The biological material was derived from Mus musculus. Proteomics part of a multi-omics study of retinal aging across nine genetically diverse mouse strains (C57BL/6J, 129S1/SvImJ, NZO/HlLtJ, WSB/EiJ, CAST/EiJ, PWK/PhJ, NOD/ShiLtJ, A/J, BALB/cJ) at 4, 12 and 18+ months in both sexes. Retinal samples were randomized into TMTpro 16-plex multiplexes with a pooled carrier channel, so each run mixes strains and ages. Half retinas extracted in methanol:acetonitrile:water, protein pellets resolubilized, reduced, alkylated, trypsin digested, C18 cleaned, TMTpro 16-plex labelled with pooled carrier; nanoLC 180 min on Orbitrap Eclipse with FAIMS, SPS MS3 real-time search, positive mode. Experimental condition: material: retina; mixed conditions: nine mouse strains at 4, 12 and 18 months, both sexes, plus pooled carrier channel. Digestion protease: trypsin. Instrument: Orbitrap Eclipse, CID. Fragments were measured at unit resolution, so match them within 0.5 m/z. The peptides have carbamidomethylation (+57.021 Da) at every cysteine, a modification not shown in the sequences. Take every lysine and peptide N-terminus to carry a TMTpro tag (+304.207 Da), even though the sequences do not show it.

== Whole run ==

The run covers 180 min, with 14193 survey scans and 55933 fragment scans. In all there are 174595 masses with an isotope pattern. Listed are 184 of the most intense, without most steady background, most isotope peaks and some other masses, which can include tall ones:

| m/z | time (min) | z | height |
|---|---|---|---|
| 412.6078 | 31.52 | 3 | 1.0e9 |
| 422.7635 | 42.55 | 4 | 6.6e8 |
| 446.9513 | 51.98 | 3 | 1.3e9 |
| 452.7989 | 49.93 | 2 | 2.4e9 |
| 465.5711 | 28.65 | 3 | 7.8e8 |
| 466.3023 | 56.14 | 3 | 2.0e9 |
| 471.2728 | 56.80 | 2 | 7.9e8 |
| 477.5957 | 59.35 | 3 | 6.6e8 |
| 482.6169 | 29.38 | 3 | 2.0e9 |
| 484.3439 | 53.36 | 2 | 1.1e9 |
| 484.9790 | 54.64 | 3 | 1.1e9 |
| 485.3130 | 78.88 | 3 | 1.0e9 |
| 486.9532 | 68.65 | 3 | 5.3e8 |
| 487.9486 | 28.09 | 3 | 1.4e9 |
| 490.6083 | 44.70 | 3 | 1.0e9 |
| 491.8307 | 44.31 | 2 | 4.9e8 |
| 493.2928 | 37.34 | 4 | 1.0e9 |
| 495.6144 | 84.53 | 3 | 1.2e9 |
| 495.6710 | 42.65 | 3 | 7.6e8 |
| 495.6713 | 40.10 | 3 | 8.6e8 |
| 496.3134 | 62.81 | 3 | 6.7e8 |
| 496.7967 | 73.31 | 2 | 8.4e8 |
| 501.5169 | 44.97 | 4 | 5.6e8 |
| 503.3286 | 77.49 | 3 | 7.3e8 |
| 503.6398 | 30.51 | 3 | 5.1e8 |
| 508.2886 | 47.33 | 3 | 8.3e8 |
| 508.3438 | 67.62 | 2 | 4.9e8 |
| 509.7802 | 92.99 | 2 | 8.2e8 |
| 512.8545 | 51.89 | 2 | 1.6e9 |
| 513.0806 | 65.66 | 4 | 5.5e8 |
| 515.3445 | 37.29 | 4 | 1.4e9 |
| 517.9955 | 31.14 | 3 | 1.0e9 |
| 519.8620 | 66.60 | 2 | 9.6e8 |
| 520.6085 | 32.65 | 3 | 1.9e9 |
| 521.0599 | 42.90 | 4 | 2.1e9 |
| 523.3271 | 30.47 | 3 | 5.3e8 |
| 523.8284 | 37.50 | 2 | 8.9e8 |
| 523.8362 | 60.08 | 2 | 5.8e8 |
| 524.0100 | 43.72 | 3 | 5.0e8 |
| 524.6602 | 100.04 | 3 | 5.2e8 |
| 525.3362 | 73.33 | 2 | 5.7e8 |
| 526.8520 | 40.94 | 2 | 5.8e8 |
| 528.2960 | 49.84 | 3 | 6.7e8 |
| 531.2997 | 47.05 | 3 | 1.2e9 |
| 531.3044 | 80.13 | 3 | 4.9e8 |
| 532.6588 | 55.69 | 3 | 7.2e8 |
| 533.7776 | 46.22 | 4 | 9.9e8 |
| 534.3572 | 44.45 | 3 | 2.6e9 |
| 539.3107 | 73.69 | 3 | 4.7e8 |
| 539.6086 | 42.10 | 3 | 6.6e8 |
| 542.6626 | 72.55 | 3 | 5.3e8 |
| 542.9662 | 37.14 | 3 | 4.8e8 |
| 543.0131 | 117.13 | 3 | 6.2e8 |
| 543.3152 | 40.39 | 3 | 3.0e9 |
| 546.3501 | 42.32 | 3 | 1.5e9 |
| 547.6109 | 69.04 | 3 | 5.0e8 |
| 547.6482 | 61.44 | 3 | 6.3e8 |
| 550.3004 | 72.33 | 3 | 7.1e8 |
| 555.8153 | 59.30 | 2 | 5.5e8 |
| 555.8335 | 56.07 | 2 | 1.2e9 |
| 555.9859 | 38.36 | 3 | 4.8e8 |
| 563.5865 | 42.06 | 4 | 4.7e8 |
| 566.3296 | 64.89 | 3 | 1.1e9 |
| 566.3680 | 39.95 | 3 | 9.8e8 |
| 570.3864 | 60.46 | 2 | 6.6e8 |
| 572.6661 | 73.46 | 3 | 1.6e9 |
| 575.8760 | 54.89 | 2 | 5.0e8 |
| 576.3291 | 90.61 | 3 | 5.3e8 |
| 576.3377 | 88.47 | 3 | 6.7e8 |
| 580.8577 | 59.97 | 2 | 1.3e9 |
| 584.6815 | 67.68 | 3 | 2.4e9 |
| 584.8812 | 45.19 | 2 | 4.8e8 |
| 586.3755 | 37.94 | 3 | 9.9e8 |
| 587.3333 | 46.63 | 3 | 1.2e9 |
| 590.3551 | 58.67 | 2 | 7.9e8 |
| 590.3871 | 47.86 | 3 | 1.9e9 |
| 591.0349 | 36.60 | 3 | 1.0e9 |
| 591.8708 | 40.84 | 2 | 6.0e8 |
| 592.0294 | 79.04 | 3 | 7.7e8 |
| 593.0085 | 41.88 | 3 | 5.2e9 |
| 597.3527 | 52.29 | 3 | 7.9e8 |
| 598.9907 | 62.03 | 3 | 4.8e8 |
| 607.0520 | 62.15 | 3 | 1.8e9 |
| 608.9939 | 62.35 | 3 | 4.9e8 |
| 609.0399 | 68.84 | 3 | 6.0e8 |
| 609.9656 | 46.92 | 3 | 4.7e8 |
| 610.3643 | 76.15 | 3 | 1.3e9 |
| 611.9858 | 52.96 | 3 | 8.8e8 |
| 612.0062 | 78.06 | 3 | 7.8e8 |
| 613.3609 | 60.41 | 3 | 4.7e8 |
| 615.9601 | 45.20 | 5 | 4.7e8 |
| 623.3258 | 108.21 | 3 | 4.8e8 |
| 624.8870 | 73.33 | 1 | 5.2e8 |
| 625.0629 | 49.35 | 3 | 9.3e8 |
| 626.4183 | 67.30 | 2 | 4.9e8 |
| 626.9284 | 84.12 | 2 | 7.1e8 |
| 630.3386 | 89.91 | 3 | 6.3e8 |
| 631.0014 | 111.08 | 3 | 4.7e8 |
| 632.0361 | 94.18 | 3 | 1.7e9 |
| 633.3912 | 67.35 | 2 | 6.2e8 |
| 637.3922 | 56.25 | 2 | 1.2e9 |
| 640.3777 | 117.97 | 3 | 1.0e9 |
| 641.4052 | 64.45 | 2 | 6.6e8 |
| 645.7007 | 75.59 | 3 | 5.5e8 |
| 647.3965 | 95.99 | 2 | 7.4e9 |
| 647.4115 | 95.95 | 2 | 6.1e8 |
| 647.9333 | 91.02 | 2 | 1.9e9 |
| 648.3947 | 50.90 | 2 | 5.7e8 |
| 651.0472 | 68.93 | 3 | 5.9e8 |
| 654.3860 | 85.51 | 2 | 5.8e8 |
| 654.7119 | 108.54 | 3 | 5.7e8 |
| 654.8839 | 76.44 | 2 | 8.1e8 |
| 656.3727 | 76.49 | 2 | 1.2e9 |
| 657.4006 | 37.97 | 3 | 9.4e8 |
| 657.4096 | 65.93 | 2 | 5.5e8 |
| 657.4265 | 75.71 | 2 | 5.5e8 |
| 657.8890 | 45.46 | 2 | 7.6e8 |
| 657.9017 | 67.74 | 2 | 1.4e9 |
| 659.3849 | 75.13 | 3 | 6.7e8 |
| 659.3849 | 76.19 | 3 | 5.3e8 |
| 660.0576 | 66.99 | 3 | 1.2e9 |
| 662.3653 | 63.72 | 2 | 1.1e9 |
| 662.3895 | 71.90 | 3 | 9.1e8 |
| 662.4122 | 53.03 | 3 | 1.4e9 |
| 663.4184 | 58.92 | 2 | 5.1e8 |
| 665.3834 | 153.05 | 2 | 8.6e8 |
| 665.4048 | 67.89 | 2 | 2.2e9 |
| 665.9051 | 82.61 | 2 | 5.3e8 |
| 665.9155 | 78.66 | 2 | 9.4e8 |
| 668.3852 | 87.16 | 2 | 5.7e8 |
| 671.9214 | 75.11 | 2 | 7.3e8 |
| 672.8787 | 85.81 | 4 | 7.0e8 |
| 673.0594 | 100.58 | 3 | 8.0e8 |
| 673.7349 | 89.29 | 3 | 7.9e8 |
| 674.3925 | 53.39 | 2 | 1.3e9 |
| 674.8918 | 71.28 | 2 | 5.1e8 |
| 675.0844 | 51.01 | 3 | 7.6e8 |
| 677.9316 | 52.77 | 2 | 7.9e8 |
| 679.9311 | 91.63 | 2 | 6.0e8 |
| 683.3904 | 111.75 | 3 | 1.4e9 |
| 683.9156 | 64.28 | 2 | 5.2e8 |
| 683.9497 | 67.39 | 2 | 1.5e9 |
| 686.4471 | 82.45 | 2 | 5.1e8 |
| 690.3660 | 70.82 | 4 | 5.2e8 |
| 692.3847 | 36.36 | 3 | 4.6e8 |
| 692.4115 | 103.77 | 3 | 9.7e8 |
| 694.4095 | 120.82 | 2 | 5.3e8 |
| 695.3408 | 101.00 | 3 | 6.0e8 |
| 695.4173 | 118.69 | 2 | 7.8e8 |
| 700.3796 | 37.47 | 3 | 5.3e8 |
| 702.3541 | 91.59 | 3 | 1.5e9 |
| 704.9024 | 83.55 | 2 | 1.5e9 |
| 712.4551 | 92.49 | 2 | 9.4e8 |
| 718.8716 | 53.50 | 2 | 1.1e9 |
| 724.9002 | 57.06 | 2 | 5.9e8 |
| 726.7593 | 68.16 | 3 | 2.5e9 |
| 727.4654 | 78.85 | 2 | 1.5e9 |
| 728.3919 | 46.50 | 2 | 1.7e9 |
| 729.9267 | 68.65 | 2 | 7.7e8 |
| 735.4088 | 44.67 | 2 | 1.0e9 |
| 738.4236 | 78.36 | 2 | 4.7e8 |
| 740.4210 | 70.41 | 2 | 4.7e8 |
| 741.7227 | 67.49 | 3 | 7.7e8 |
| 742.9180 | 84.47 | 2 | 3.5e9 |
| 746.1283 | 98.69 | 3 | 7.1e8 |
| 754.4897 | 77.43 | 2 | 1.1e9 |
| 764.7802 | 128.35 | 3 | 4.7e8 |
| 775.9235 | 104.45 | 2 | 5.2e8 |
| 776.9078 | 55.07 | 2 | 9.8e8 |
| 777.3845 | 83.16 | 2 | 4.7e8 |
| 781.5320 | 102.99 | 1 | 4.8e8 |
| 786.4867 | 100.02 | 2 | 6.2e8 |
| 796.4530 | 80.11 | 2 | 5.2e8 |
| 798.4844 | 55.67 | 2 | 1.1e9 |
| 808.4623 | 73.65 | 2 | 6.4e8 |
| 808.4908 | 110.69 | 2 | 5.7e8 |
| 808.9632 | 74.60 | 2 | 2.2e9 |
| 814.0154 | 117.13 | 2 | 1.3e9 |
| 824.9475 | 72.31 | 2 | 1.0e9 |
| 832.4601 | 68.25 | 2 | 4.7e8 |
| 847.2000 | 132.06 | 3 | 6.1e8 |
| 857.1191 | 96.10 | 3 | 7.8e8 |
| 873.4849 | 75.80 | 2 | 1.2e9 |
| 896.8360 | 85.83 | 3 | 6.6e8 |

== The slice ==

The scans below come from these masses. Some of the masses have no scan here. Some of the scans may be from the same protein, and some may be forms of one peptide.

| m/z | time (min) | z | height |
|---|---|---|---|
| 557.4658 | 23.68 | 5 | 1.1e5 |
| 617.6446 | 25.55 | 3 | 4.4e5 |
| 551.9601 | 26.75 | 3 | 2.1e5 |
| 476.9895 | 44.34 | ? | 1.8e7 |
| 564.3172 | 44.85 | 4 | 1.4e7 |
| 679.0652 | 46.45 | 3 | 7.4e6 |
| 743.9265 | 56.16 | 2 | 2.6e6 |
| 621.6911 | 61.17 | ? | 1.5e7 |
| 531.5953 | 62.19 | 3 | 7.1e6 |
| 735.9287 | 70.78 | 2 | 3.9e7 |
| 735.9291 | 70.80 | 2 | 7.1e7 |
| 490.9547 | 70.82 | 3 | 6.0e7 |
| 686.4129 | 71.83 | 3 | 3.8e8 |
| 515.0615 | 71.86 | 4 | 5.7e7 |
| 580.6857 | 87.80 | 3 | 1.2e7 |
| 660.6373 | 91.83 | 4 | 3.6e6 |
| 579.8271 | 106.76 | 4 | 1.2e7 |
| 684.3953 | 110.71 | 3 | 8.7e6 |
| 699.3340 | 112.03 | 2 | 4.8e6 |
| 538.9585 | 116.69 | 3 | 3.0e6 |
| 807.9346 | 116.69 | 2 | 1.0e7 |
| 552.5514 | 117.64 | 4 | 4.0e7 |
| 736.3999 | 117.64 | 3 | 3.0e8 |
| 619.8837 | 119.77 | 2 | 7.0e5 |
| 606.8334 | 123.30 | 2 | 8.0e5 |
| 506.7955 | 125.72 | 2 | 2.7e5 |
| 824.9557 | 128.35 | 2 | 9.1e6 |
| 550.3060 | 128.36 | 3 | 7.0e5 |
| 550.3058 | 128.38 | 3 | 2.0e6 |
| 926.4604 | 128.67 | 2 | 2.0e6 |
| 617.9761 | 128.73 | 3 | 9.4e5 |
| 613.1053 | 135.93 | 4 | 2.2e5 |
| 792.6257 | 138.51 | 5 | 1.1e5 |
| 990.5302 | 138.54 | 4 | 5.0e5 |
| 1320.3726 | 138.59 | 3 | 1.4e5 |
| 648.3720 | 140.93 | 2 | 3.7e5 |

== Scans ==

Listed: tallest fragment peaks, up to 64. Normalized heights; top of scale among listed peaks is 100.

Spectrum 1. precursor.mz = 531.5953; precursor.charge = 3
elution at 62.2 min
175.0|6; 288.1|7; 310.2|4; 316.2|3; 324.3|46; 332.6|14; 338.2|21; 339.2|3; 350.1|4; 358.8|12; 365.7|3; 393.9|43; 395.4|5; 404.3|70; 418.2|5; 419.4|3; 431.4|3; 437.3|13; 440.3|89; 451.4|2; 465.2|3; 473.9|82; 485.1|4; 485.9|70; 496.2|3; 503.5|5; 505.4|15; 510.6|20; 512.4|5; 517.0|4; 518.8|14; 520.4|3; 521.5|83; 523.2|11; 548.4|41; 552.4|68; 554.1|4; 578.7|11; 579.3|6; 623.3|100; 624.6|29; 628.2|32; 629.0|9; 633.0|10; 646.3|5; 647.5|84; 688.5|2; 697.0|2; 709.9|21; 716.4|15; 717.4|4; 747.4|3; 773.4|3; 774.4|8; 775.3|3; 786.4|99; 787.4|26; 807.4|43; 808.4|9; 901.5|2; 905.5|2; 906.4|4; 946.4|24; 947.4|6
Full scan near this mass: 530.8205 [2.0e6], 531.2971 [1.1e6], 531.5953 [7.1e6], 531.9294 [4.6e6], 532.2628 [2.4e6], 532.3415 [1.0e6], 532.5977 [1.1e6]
Matched peaks:
623.3: y5
786.4: y6
647.5: b4
521.5: b7^2
473.9: y7^2
404.3: b5^2
485.9: b6^2
552.4: y4
393.9: y6^2
807.4: b5
548.4: b3
628.2: b9^2
787.4: y6 13C
946.4: y7
338.2: y2
709.9: b10^2
437.3: y3
578.7: b8^2
523.2: y8^2
808.4: b5 13C
947.4: y7 13C
175.0: y1
520.4: a3
Best hit: AGDVCYADVYR, 99%
From: Serine/arginine-rich splicing factor 1 (Srsf1, Q6PDM2)

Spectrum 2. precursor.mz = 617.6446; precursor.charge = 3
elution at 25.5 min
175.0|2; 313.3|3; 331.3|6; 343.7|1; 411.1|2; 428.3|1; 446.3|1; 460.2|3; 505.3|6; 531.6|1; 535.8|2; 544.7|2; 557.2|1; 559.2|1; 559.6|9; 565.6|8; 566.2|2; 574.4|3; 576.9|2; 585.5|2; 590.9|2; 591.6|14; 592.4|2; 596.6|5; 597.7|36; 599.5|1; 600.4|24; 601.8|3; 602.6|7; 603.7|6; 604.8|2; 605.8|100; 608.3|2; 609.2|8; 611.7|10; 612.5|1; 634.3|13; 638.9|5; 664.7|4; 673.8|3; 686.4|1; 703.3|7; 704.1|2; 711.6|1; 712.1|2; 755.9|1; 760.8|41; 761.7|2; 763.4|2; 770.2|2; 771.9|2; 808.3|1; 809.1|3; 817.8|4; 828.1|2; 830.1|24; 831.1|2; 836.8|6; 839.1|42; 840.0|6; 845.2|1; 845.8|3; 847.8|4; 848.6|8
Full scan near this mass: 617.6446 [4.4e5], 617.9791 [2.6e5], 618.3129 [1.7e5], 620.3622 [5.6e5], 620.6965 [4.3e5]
Matched peaks:
839.1: b11^2
760.8: b10^2
600.4: y9-18^2
830.1: b11-18^2
634.3: b3
611.7: precursor-18^3
559.6: b11^3
565.6: b7-18^2
609.2: y9^2
703.3: b9^2
505.3: b2
331.3: y2
638.9: b8^2
574.4: b7^2
313.3: y2-18
673.8: y10^2
763.4: b4
544.7: y8^2
Best hit: AEEERVEEEDRR, 99%
From: Band 4.1-like protein 3 (Epb41l3, Q9WV92)

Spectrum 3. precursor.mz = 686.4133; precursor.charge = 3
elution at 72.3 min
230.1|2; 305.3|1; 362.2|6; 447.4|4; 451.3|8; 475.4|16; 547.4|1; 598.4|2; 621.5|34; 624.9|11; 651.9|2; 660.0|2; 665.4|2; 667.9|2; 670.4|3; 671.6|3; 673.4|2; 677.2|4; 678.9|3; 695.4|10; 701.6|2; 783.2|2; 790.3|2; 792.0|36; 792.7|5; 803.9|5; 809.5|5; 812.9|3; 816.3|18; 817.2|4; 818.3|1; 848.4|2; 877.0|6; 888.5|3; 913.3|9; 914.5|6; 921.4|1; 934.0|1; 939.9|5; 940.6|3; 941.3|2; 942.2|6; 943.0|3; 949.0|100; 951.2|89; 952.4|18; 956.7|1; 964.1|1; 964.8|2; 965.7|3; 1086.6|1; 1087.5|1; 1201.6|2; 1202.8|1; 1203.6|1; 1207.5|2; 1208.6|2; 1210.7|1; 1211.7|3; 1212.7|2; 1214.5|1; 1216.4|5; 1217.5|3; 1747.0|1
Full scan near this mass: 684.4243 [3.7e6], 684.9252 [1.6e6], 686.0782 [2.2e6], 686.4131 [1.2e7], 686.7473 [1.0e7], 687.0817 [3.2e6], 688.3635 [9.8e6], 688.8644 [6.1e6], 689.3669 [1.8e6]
Matched peaks:
792.0: y8^2
621.5: y5^2
816.3: b5
475.4: b2
624.9: b6^2
695.4: y3
451.3: y1
362.2: b1
809.5: y4
803.9: b9^2
817.2: b5 13C
678.9: y6^2
701.6: b4
598.4: y2
Best hit: GIPEDKNPFK, 99%
From: Guanine nucleotide-binding protein G(T) subunit gamma-T1 (Gngt1, Q61012) (or a close relative)

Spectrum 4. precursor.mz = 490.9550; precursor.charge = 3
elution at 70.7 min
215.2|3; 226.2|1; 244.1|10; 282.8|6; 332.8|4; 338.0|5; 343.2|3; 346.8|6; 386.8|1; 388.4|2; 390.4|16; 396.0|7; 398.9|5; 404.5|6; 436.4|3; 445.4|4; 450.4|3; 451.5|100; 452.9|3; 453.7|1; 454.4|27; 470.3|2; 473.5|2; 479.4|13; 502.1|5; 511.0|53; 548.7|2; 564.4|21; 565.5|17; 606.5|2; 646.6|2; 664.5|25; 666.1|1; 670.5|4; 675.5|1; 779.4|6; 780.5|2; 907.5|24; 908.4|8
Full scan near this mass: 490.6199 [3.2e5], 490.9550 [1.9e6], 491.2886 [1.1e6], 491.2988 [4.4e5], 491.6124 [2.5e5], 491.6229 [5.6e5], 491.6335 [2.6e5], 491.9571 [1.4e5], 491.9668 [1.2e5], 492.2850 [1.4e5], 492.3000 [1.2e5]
Matched peaks:
451.5: y1
511.0: b6^2
664.5: b3
907.5: b5
564.4: y2
390.4: b4^2
908.4: b5 13C
779.4: b4
282.8: y2^2
404.5: y4^2
346.8: y3^2
502.1: b6-18^2
436.4: b1
780.5: b4 13C
Best hit: MEVDQLK, 99%
From: Guanine nucleotide-binding protein G(T) subunit gamma-T1 (Gngt1, Q61012)

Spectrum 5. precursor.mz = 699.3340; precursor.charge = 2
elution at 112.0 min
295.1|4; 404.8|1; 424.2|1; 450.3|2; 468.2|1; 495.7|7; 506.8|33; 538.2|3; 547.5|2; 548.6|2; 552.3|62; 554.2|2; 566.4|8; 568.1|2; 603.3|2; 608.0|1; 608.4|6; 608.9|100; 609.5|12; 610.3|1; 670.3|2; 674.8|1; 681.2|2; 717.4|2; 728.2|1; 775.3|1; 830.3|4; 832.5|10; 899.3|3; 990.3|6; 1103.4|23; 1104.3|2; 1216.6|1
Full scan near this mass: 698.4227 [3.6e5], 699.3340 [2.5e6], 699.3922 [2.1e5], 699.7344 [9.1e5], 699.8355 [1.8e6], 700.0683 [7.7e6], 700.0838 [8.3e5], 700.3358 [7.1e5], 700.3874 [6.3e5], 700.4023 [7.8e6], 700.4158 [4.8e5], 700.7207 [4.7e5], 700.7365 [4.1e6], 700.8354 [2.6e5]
Matched peaks:
1103.4: b6
990.3: b5
295.1: y2
830.3: b4
670.3: b3
1104.3: b6 13C
1216.6: b7
468.2: b1
Best hit: YMACCLLY, 90%
From: Tubulin alpha-1A chain (Tuba1a, P68369) (or a close relative)

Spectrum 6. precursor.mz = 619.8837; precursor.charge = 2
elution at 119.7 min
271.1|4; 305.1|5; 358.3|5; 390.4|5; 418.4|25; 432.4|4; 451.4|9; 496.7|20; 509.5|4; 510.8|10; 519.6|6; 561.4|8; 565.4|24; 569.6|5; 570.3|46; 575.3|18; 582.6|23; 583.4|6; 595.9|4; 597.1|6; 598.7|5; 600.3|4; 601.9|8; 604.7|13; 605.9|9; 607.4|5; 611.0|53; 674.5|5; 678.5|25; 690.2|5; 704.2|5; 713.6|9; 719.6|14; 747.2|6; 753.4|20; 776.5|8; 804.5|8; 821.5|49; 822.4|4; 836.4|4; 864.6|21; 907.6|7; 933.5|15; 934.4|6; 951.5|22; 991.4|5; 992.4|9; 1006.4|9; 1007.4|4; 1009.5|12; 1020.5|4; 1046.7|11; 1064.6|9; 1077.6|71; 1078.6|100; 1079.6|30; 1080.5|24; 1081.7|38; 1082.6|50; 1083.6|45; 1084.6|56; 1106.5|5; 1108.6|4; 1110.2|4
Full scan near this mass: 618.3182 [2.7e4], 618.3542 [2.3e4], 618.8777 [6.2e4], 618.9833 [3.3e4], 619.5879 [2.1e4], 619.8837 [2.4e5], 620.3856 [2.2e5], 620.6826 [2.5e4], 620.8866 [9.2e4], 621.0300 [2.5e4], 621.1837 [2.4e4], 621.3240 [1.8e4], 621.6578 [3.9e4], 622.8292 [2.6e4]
Matched peaks:
611.0: precursor-18^2
821.5: y6
418.4: b1
678.5: b3
565.4: b2
951.5: b5
864.6: b4
933.5: b5-18
1046.7: b6-18
1064.6: b6
561.4: y4
804.5: y6-17
934.4: b5-18 13C
674.5: y5
358.3: y3-17
390.4: a1
822.4: y6 13C
Best hit: IFLWSLR, 95%
From: Cleavage and polyadenylation specificity factor subunit 1 (Cpsf1, Q9EPU4) (or a close relative)

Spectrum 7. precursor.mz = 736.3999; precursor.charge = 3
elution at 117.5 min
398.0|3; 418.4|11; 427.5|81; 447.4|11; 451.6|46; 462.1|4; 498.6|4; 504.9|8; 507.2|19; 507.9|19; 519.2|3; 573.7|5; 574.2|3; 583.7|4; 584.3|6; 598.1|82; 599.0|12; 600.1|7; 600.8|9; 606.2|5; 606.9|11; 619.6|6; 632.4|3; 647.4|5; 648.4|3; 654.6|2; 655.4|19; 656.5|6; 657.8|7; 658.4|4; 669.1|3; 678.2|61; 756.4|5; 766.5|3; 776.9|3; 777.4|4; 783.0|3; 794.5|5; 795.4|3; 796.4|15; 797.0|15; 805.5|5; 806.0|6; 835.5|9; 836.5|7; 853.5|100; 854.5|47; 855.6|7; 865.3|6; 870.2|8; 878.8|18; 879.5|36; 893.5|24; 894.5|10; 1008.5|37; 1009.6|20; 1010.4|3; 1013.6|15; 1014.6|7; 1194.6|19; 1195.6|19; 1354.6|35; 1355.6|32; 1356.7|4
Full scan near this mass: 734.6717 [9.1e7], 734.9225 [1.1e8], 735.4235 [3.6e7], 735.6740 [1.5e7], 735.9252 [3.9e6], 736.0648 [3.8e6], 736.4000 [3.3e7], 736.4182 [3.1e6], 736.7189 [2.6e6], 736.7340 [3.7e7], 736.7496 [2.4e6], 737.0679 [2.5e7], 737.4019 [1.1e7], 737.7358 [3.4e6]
Matched peaks:
853.5: y5
598.1: b7^2
427.5: y5^2
678.2: b8^2
854.5: y5 13C
1008.5: b6
1354.6: b8
1355.6: b8 13C
893.5: b5
1009.6: b6 13C
655.4: y3
1194.6: b7
507.2: y6^2
878.8: b12^2
796.4: b11-18^2
1013.6: y6
447.4: b5^2
894.5: b5 13C
835.5: y5-18
600.8: y7^2
504.9: b6^2
1014.6: y6 13C
657.8: y8^2
656.5: y3 13C
647.4: b3
794.5: b4
756.4: y4
805.5: b11^2
519.2: b2
776.9: b10^2
766.5: a4
795.4: b4 13C
648.4: b3 13C
Best hit: TIQFVDWCPTGFK, 99%
From: Tubulin alpha-1A chain (Tuba1a, P68369) (or a close relative)

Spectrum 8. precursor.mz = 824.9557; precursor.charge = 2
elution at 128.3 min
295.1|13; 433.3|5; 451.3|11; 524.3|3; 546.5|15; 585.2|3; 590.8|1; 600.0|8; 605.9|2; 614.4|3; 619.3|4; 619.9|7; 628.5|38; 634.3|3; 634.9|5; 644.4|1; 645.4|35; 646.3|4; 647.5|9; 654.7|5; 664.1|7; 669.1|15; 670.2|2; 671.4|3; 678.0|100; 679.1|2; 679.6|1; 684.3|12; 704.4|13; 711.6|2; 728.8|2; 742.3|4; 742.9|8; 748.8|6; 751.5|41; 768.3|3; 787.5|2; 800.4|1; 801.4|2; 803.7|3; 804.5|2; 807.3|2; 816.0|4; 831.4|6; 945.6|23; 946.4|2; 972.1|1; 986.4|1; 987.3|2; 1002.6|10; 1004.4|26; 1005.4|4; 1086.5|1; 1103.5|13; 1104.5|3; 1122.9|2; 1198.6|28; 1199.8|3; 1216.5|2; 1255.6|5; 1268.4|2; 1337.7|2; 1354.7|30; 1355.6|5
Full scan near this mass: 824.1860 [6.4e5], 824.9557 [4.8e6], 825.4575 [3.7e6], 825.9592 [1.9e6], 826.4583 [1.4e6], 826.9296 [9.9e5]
Matched peaks:
628.5: b3-17
645.4: b3
1354.7: b10
1198.6: b8
1004.4: y9
945.6: b5
546.5: b2
704.4: y7
295.1: y2
1103.5: y10
451.3: y4
1002.6: b6
647.5: y6
831.4: b4
433.3: b1
1255.6: b9
1355.6: b10 13C
1005.4: y9 13C
646.3: b3 13C
816.0: precursor-18^2
1104.5: y10 13C
1199.8: b8 13C
1337.7: b10-17
1216.5: y11
801.4: y8-17
946.4: b5 13C
800.4: y8-18
Best hit: QIVWNGPVGVFE, 99%
From: Phosphoglycerate kinase 1 (Pgk1, P09411)

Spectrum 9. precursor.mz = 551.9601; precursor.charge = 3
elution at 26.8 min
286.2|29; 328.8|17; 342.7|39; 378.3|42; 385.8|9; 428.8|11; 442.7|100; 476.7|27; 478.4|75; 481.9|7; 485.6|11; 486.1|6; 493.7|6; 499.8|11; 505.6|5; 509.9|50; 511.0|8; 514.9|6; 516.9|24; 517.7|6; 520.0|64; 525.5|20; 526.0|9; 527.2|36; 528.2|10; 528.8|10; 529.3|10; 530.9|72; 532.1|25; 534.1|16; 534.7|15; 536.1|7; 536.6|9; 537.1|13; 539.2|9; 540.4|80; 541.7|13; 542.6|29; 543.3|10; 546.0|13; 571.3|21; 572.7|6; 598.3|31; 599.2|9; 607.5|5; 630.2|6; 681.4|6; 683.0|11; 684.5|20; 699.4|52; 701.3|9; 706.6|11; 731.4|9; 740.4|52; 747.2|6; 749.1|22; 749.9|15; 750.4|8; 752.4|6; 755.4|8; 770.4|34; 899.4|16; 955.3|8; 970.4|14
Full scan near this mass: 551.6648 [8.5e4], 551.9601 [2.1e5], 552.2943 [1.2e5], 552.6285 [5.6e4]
Matched peaks:
442.7: b5^2
478.4: b6^2
520.0: b7-18^2
699.4: y6
740.4: b11^2
378.3: b4^2
342.7: b3^2
527.2: y4
770.4: y7
598.3: y5
542.6: y10^2
286.2: b2^2
571.3: b2
684.5: b3
899.4: y8
970.4: y9
546.0: precursor-18^3
485.6: y9^2
543.3: a2
528.8: b7^2
528.2: y4 13C
599.2: y5 13C
731.4: b11-18^2
385.8: y7^2
755.4: b4
752.4: y7-18
681.4: y6-18
Best hit: HELAEATASQHR, 99%
From: Nuclear mitotic apparatus protein 1 (Numa1, E9Q7G0)

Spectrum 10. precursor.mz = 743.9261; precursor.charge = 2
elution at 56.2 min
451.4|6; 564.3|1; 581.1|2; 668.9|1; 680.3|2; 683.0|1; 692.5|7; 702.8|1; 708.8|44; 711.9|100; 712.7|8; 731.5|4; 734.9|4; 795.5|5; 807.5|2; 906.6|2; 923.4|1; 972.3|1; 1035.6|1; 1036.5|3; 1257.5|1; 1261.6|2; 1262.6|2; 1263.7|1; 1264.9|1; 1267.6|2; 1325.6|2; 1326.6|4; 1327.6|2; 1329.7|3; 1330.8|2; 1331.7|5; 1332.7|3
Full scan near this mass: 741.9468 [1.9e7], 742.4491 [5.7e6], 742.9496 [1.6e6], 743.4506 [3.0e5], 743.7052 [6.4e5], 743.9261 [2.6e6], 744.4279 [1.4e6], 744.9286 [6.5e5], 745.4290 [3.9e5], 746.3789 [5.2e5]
Against scan 4, this peptide measures about 15.99 Da heavier. Shared peaks include scan 4's y1. Shifted by that mass: that scan's b4 to 795.5, b5 to 923.4.
Matched peaks:
692.5: y3
451.4: y1
795.5: b4
734.9: precursor-18^2
1036.5: b6
906.6: y5
807.5: y4
923.4: b5
Best hit: M(+15.99)EVDQLK, 90%
From: Guanine nucleotide-binding protein G(T) subunit gamma-T1 (Gngt1, Q61012)

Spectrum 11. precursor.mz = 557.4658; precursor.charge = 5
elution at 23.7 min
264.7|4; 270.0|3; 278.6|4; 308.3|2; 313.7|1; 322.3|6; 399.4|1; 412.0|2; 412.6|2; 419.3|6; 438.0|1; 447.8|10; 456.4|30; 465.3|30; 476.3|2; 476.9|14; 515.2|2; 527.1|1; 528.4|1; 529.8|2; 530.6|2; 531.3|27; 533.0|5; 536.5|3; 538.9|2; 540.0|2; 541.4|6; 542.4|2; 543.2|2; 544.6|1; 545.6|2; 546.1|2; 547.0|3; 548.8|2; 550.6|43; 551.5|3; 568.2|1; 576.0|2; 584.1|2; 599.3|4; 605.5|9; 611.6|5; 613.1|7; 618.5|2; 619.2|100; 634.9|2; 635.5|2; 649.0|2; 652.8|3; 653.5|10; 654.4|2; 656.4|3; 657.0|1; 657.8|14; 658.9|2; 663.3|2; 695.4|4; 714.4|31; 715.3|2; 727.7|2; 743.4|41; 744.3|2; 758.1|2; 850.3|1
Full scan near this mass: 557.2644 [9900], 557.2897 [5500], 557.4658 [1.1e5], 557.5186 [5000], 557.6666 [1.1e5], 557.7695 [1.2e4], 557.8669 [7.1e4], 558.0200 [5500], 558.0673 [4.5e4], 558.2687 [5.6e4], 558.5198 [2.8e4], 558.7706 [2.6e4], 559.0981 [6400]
Matched peaks:
619.2: y12^3
743.4: y16^3
714.4: y15^3
465.3: b6^2
456.4: b6-18^2
476.9: y5^2
605.5: b13-18^3
419.3: b1
Best hit: NHSGNDERDEEDEERESK, 99%
From: PHD finger protein 6 (Phf6, Q9D4J7)

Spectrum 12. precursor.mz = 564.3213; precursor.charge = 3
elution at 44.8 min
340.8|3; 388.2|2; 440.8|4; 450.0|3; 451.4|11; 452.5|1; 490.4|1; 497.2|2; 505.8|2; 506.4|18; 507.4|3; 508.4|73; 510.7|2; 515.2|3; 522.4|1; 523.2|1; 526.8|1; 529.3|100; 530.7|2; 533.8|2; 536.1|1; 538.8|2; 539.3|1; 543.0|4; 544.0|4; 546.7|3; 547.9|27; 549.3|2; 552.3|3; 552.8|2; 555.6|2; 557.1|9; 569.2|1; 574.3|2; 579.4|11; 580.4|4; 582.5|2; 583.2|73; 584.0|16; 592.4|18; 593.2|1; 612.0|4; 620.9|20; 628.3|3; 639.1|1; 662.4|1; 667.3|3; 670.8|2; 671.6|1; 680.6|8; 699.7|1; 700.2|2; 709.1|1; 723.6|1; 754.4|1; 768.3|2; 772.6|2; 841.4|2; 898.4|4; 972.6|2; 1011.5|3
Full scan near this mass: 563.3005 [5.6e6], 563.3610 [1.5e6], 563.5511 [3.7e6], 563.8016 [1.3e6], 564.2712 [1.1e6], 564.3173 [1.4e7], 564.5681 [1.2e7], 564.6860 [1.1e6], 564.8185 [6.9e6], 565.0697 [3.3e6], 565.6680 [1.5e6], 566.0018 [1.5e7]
Matched peaks:
508.4: y2
583.2: b10-18^2
620.9: b11^2
506.4: b8^2
592.4: b10^2
579.4: y3
451.4: y1
557.1: b9^2
580.4: b3
898.4: b7
612.0: b11-18^2
440.8: b7-18^2
1011.5: b8
450.0: b7^2
340.8: y4^2
667.3: b4
841.4: b6
452.5: y1 13C
Best hit: STSSSSGLTAGK, 99%
From: MICOS complex subunit Mic60 (Immt, Q8CAQ8)

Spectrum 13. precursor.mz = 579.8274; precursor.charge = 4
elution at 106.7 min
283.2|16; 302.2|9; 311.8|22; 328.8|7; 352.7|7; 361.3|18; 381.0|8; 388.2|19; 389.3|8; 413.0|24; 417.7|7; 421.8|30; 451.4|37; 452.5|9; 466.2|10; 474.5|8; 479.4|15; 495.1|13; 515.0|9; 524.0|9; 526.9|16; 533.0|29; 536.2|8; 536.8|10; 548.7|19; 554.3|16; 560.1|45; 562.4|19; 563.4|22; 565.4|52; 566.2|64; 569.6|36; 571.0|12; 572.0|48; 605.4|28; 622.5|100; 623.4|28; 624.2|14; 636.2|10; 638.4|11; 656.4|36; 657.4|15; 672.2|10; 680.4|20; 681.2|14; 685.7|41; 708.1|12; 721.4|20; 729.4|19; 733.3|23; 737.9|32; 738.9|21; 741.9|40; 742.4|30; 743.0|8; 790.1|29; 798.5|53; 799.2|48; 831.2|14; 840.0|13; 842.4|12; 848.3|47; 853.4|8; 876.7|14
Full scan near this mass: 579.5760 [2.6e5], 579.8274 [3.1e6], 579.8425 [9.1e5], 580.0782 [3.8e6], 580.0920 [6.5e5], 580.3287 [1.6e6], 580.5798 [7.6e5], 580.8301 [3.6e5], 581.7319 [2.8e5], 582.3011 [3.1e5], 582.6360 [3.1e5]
Matched peaks:
622.5: y3
798.5: b11^2
565.4: y2
572.0: b7^2
848.3: b12^2
685.7: b9^2
741.9: b10^2
451.4: y1
656.4: b3
737.9: y11^2
311.8: y3^2
721.4: y4
680.4: y10^2
361.3: y4^2
657.4: b3 13C
876.7: b13^2
831.2: y12^2
842.4: b4
638.4: b3-18
452.5: y1 13C
524.0: y7^2
474.5: y6^2
417.7: y5^2
328.8: b3^2
Best hit: TYSWDNAQVILVGNK, 50% or TYSWDNAQVLLVGNK, 50%
The sequence fits with Ile and with Leu.
From: Ras-related protein Rab-3A (Rab3a, P63011) (or a close relative)

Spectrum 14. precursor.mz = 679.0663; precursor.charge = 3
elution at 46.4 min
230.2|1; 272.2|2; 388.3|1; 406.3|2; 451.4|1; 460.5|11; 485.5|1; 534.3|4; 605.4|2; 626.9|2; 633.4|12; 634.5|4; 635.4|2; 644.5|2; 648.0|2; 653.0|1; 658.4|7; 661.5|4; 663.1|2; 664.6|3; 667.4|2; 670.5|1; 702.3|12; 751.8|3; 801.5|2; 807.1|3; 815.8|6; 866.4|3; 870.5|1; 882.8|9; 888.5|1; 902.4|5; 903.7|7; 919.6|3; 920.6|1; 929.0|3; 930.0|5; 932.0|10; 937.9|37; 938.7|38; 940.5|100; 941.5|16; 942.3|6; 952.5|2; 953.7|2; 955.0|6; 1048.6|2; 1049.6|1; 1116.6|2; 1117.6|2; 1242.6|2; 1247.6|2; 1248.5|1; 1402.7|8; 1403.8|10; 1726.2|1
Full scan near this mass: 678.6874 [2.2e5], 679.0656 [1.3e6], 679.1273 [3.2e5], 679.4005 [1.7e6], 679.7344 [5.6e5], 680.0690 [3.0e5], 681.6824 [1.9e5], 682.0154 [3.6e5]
Matched peaks:
702.3: y10^2
633.4: b3
460.5: y5^2
882.8: b11^2
1402.7: y10
815.8: y12^2
634.5: b3 13C
534.3: b2
919.6: y5
751.8: y11^2
1048.6: y6
406.3: b1
1116.6: b8
644.5: y9-18^2
1117.6: b8 13C
801.5: b5
1049.6: y6 13C
920.6: y5 13C
888.5: b6
Best hit: TQVPASVESQKPR, 99%
From: BBSome complex member BBS4 (Bbs4, Q8C1Z7)

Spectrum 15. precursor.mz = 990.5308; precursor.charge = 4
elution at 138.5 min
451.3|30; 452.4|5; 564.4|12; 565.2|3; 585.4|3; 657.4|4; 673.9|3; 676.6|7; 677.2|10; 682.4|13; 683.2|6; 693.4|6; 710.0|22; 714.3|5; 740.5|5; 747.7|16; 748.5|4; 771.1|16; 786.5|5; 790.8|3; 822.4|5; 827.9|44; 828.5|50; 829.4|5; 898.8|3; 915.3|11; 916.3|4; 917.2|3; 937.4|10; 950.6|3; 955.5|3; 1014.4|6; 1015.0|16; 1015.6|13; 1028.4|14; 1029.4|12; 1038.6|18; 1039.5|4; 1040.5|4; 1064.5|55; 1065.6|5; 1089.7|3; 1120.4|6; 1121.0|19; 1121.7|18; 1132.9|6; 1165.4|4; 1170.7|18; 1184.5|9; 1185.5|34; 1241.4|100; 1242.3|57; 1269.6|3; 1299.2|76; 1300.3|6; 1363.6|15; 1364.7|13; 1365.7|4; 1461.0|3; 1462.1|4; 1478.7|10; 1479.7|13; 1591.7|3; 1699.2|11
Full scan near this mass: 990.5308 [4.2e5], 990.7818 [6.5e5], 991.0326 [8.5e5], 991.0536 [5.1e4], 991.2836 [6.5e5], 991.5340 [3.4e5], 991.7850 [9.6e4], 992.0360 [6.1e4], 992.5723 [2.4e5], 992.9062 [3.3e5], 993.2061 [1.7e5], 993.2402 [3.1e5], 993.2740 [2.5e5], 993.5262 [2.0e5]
Matched peaks:
1241.4: b19^2
1064.5: b16^2
827.9: b12^2
451.3: y1
1121.0: b17^2
1038.6: y6
1015.0: b15^2
771.1: b11^2
1363.6: y9
682.4: y9^2
1364.7: y9 13C
564.4: y2
1478.7: y10
937.4: y5
1184.5: b18^2
693.4: y3
714.3: b10^2
822.4: y4
452.4: y1 13C
1039.5: y6 13C
565.2: y2 13C
1591.7: y11
Best hit: LTRPGSSYFNLNPFEVLQIDPEVTDEEIK, 99%
From: DnaJ homolog subfamily C member 8 (Dnajc8, Q6NZB0)

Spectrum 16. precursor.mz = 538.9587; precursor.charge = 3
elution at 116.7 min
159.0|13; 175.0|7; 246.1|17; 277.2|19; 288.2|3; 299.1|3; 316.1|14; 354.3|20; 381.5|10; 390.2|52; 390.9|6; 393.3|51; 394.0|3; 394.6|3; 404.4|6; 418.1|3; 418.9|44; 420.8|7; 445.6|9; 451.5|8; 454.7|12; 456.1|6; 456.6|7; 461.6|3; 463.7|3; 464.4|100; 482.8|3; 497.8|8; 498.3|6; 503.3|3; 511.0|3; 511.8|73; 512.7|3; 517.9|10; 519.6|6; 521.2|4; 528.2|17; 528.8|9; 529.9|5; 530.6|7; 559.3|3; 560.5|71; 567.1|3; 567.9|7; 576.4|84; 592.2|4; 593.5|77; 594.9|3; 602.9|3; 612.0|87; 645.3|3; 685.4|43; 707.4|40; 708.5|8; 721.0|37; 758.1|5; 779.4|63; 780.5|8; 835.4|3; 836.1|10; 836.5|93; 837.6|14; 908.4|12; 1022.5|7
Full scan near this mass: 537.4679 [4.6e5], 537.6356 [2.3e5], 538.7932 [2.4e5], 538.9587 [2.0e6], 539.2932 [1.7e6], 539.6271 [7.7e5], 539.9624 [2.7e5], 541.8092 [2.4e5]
Matched peaks:
464.4: y4
836.5: b5
612.0: b8^2
576.4: b7^2
593.5: y5
511.8: b6^2
560.5: b3
779.4: y6
390.2: y6^2
393.3: y3
418.9: b5^2
685.4: b9^2
707.4: b4
721.0: b10^2
354.3: b4^2
246.1: y2
528.2: y8^2
837.6: b5 13C
159.0: immonium W
908.4: y7
454.7: y7^2
381.5: y6-18^2
780.5: y6 13C
708.5: b4 13C
1022.5: b6
404.4: b1
602.9: b8-18^2
Best hit: VGVFEWEAFAR, 99%
From: Phosphoglycerate kinase 1 (Pgk1, P09411)

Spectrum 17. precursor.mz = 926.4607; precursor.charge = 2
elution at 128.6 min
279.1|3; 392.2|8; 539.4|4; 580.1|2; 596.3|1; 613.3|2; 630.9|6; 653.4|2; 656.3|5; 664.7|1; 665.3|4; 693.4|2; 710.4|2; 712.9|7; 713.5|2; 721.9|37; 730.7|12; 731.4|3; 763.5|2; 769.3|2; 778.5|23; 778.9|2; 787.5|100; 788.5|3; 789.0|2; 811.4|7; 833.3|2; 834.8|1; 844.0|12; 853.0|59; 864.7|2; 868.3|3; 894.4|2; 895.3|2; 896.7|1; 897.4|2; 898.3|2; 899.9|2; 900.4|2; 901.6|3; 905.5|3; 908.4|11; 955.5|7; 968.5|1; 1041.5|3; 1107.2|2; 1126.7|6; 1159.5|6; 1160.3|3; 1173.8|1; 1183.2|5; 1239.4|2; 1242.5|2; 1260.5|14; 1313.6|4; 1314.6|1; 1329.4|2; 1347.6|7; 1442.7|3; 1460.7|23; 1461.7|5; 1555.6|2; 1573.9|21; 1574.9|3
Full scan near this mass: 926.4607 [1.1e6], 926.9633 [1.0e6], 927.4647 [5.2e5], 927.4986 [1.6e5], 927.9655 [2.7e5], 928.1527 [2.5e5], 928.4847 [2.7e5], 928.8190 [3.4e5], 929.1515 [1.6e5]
Matched peaks:
1460.7: y15 or b13
1573.9: b14
1260.5: b11
392.2: b1 or y3
1347.6: b12
811.4: b6
955.5: b8
1159.5: b10
539.4: b2
1313.6: y14
868.3: b7
1041.5: y10
1574.9: b14 13C
279.1: y2
1242.5: b11-18
693.4: y6
710.4: b5
1314.6: y14 13C
596.3: b3
Best hit: SFGGGTGSGFTSLLME, 98%
From: Tubulin alpha-1A chain (Tuba1a, P68369) (or a close relative)

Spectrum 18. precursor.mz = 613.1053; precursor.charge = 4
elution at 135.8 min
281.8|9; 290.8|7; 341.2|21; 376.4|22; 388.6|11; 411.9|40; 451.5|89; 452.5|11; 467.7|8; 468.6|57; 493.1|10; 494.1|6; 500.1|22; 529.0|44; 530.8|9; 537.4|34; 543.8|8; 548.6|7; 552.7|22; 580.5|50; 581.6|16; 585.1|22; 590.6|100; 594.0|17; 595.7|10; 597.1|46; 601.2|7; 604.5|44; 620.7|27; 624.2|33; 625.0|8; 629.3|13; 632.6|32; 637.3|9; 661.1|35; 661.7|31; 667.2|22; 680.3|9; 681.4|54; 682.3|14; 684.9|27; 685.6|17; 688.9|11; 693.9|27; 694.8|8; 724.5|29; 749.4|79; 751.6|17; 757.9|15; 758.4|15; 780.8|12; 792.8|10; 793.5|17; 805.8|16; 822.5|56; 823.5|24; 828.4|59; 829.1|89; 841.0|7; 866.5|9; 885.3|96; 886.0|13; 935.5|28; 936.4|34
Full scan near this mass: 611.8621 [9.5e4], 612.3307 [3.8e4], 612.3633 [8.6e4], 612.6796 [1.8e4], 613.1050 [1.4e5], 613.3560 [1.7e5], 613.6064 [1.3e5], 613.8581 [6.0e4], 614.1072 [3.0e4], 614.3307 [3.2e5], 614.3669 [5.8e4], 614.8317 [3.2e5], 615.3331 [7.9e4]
Matched peaks:
885.3: b14^2
451.5: y1
828.4: b13^2
822.5: b5
681.4: y3
580.5: y2
597.1: b8^2
632.6: b9^2
724.5: b11^2
935.5: b6 or b15^2
693.9: y10^2
823.5: b5 13C
376.4: a1 or b4^2
751.6: b4
594.0: y8^2
581.6: y2 13C
757.9: y11^2
682.3: y3 13C
629.3: y9^2
688.9: b10^2
452.5: y1 13C
290.8: y2^2
841.0: y13-18^2
Best hit: VEFAALQEALAHALTEK, 99%
From: Nuclear mitotic apparatus protein 1 (Numa1, E9Q7G0)

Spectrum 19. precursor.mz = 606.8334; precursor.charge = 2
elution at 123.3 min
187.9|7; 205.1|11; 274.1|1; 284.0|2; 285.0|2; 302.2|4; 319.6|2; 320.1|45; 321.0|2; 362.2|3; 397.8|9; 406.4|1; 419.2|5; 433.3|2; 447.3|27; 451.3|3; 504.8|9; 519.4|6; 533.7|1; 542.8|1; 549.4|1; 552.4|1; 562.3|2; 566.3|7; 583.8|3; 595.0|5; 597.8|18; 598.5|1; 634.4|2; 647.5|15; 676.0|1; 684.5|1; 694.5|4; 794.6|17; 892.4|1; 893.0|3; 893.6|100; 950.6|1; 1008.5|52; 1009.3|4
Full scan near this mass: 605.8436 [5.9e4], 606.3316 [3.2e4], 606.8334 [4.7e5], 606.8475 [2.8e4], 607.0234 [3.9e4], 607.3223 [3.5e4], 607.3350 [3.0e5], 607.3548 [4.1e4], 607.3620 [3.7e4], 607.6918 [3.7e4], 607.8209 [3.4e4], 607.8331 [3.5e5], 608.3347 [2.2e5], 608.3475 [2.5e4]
Relative to scan 7, this peptide measures about 994.53 Da lighter. The peaks in common include scan 7's b2, b3, b4, b5 and b6.
Matched peaks:
893.6: b5
1008.5: b6
320.1: y2
597.8: precursor-18^2
794.6: b4
647.5: b3
205.1: y1
566.3: y4
519.4: b2
419.2: y3
694.5: y5
302.2: y2-18
1009.3: b6 13C
Best hit: TIQFVDW, 99%
From: Tubulin alpha-1A chain (Tuba1a, P68369) (or a close relative)

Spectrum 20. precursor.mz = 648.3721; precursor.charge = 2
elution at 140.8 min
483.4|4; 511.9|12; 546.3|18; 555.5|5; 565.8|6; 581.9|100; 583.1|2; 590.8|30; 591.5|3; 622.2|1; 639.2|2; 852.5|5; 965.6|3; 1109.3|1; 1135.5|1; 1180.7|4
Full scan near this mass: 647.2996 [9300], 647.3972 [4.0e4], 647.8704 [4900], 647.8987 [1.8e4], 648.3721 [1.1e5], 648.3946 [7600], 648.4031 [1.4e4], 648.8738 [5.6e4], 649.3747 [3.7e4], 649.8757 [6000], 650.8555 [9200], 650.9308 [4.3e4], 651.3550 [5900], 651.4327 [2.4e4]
Matched peaks:
852.5: b5
1180.7: b9
965.6: b6
Best hit: LFGMVLGSAP, 90%
From: MICOS complex subunit Mic60 (Immt, Q8CAQ8)

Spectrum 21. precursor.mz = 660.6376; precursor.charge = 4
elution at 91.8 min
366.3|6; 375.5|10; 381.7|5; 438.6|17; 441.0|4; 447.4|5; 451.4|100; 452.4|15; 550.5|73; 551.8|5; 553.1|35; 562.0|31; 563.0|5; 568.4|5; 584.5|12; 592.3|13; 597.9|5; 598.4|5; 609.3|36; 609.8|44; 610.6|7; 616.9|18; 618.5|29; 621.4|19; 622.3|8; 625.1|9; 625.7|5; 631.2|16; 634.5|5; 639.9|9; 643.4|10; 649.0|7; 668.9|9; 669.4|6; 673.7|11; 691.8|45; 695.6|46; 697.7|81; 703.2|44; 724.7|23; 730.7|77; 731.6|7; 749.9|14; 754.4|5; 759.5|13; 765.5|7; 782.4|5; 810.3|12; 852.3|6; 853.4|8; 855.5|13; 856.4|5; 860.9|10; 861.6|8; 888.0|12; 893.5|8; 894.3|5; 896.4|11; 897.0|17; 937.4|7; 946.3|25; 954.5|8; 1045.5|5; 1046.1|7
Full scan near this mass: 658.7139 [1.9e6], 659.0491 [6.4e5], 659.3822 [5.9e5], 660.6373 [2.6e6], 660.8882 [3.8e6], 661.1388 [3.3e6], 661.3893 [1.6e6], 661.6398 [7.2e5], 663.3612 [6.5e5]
Matched peaks:
451.4: y1
550.5: y2
695.6: b11-18^2
703.2: y11^2
553.1: y8^2
946.3: b16^2
621.4: y3
616.9: y9^2
897.0: b15^2
452.4: y1 13C
759.5: y12^2 or b12-18^2
810.3: y13^2
860.9: b14^2
375.5: y4^2
668.9: b10^2
893.5: b6
622.3: y3 13C
894.3: b6 13C
Best hit: TSSVTLQTITAQNAAVQAVK, 99%
From: MICOS complex subunit Mic60 (Immt, Q8CAQ8)

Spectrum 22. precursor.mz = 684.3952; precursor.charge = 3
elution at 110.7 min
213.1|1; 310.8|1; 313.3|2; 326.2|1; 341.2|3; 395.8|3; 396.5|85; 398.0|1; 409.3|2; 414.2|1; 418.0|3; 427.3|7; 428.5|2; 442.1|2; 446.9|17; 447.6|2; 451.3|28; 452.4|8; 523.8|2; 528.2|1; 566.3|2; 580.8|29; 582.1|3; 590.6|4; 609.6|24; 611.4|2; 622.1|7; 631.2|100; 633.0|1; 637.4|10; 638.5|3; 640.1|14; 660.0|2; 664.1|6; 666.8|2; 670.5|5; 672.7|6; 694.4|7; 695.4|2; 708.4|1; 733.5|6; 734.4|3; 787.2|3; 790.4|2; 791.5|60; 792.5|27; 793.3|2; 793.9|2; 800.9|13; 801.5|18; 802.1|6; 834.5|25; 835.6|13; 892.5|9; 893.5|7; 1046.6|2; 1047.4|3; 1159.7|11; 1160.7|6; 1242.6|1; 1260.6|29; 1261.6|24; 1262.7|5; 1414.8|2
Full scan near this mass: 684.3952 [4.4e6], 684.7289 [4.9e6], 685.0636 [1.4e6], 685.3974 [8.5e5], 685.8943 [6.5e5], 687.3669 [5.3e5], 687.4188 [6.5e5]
Matched peaks:
631.2: b9^2
396.5: y4^2
791.5: y4
580.8: b8^2
1260.6: b9
451.3: y1
792.5: y4 13C
834.5: b5
609.6: y8^2
1261.6: b9 13C
446.9: y5^2
835.6: b5 13C
800.9: b12^2
1159.7: b8
637.4: y2
892.5: y5
452.4: y1 13C
622.1: b9-18^2
694.4: y3
1160.7: b8 13C
733.5: b4
670.5: b10-18^2
638.5: y2 13C
734.4: b4 13C
660.0: y9^2
695.4: y3 13C
523.8: b7^2
1046.6: b7
1414.8: b11
Best hit: LDSITPDITPGWK, 99%
From: MICOS complex subunit Mic60 (Immt, Q8CAQ8)

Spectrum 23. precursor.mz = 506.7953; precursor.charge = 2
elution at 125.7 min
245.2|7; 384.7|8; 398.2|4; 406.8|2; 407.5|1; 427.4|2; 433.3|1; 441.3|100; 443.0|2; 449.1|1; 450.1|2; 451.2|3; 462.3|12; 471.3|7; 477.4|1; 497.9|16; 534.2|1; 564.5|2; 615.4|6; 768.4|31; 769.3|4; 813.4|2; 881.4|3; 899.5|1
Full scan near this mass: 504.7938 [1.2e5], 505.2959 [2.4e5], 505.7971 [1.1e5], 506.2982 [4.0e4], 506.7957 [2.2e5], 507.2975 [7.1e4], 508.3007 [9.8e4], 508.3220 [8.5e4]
Matched peaks:
768.4: b5
497.9: precursor-18^2
245.2: y2
769.3: b5 13C
881.4: b6
433.3: b2
Best hit: GAMGFIL, 70% or GAMGFLL, 25%
The sequence fits with Ile and with Leu.
From: Ras-related protein Rab-3C (Rab3c, P62823) (or a close relative)

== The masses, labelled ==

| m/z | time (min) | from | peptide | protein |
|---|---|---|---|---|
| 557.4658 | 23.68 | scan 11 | NHSGNDERDEEDEERESK | Phf6 |
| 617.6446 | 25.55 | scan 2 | AEEERVEEEDRR | Epb41l3 |
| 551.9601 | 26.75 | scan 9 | HELAEATASQHR | Numa1 |
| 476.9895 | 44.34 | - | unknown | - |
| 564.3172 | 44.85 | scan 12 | STSSSSGLTAGK | Immt |
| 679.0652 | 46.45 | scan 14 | TQVPASVESQKPR | Bbs4 |
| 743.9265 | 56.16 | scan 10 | M(+15.99)EVDQLK | Gngt1 |
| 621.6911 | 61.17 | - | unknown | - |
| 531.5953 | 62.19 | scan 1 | AGDVCYADVYR | Srsf1 |
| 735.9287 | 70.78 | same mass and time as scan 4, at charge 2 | MEVDQLK | Gngt1 |
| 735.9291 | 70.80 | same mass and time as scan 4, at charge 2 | MEVDQLK | Gngt1 |
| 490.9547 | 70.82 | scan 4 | MEVDQLK | Gngt1 |
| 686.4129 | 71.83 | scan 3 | GIPEDKNPFK | Gngt1 (or a close relative) |
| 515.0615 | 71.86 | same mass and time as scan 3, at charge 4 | GIPEDKNPFK | Gngt1 (or a close relative) |
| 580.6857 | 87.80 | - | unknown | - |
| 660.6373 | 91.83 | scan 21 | TSSVTLQTITAQNAAVQAVK | Immt |
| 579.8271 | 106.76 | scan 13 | TYSWDNAQVILVGNK (I or L uncertain) | Rab3a (or a close relative) |
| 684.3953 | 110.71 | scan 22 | LDSITPDITPGWK | Immt |
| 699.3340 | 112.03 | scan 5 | YMACCLLY | Tuba1a (or a close relative) |
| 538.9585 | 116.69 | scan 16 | VGVFEWEAFAR | Pgk1 |
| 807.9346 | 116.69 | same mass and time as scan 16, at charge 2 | VGVFEWEAFAR | Pgk1 |
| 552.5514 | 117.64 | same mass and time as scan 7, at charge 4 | TIQFVDWCPTGFK | Tuba1a (or a close relative) |
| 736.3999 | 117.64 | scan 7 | TIQFVDWCPTGFK | Tuba1a (or a close relative) |
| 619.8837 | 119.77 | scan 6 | IFLWSLR | Cpsf1 (or a close relative) |
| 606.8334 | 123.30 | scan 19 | TIQFVDW | Tuba1a (or a close relative) |
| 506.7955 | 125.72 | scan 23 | GAMGFIL (I or L uncertain) | Rab3c (or a close relative) |
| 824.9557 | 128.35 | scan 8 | QIVWNGPVGVFE | Pgk1 |
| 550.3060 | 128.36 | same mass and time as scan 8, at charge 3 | QIVWNGPVGVFE | Pgk1 |
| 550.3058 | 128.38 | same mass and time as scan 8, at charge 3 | QIVWNGPVGVFE | Pgk1 |
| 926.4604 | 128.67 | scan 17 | SFGGGTGSGFTSLLME | Tuba1a (or a close relative) |
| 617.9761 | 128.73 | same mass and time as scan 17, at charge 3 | SFGGGTGSGFTSLLME | Tuba1a (or a close relative) |
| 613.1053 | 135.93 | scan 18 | VEFAALQEALAHALTEK | Numa1 |
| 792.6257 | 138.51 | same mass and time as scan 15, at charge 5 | LTRPGSSYFNLNPFEVLQIDPEVTDEEIK | Dnajc8 |
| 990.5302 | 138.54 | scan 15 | LTRPGSSYFNLNPFEVLQIDPEVTDEEIK | Dnajc8 |
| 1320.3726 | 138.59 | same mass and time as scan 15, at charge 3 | LTRPGSSYFNLNPFEVLQIDPEVTDEEIK | Dnajc8 |
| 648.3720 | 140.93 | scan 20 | LFGMVLGSAP | Immt |

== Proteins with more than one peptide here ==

- Scans 3, 4 and 10: 2 peptides of Guanine nucleotide-binding protein G(T) subunit gamma-T1 (Gngt1, Q61012). These scans cover residues 17-23 and 56-65 of its 74 residues. 1 of the peptides could also come from a close relative.
- Scans 5, 7, 17 and 19: 4 peptides of Tubulin alpha-1A chain (Tuba1a, P68369). These scans cover residues 140-155, 312-319 and 340-352 of its 451 residues. Each could also come from a close relative.
- Scans 8 and 16: 2 peptides of Phosphoglycerate kinase 1 (Pgk1, P09411). These scans cover residues 333-350 of its 417 residues.
- Scans 9 and 18: 2 peptides of Nuclear mitotic apparatus protein 1 (Numa1, E9Q7G0). These scans cover residues 781-792 and 1030-1046 of its 2094 residues.
- Scans 12, 20, 21 and 22: 4 peptides of MICOS complex subunit Mic60 (Immt, Q8CAQ8). These scans cover residues 34-45, 85-94, 230-249 and 372-384 of its 757 residues.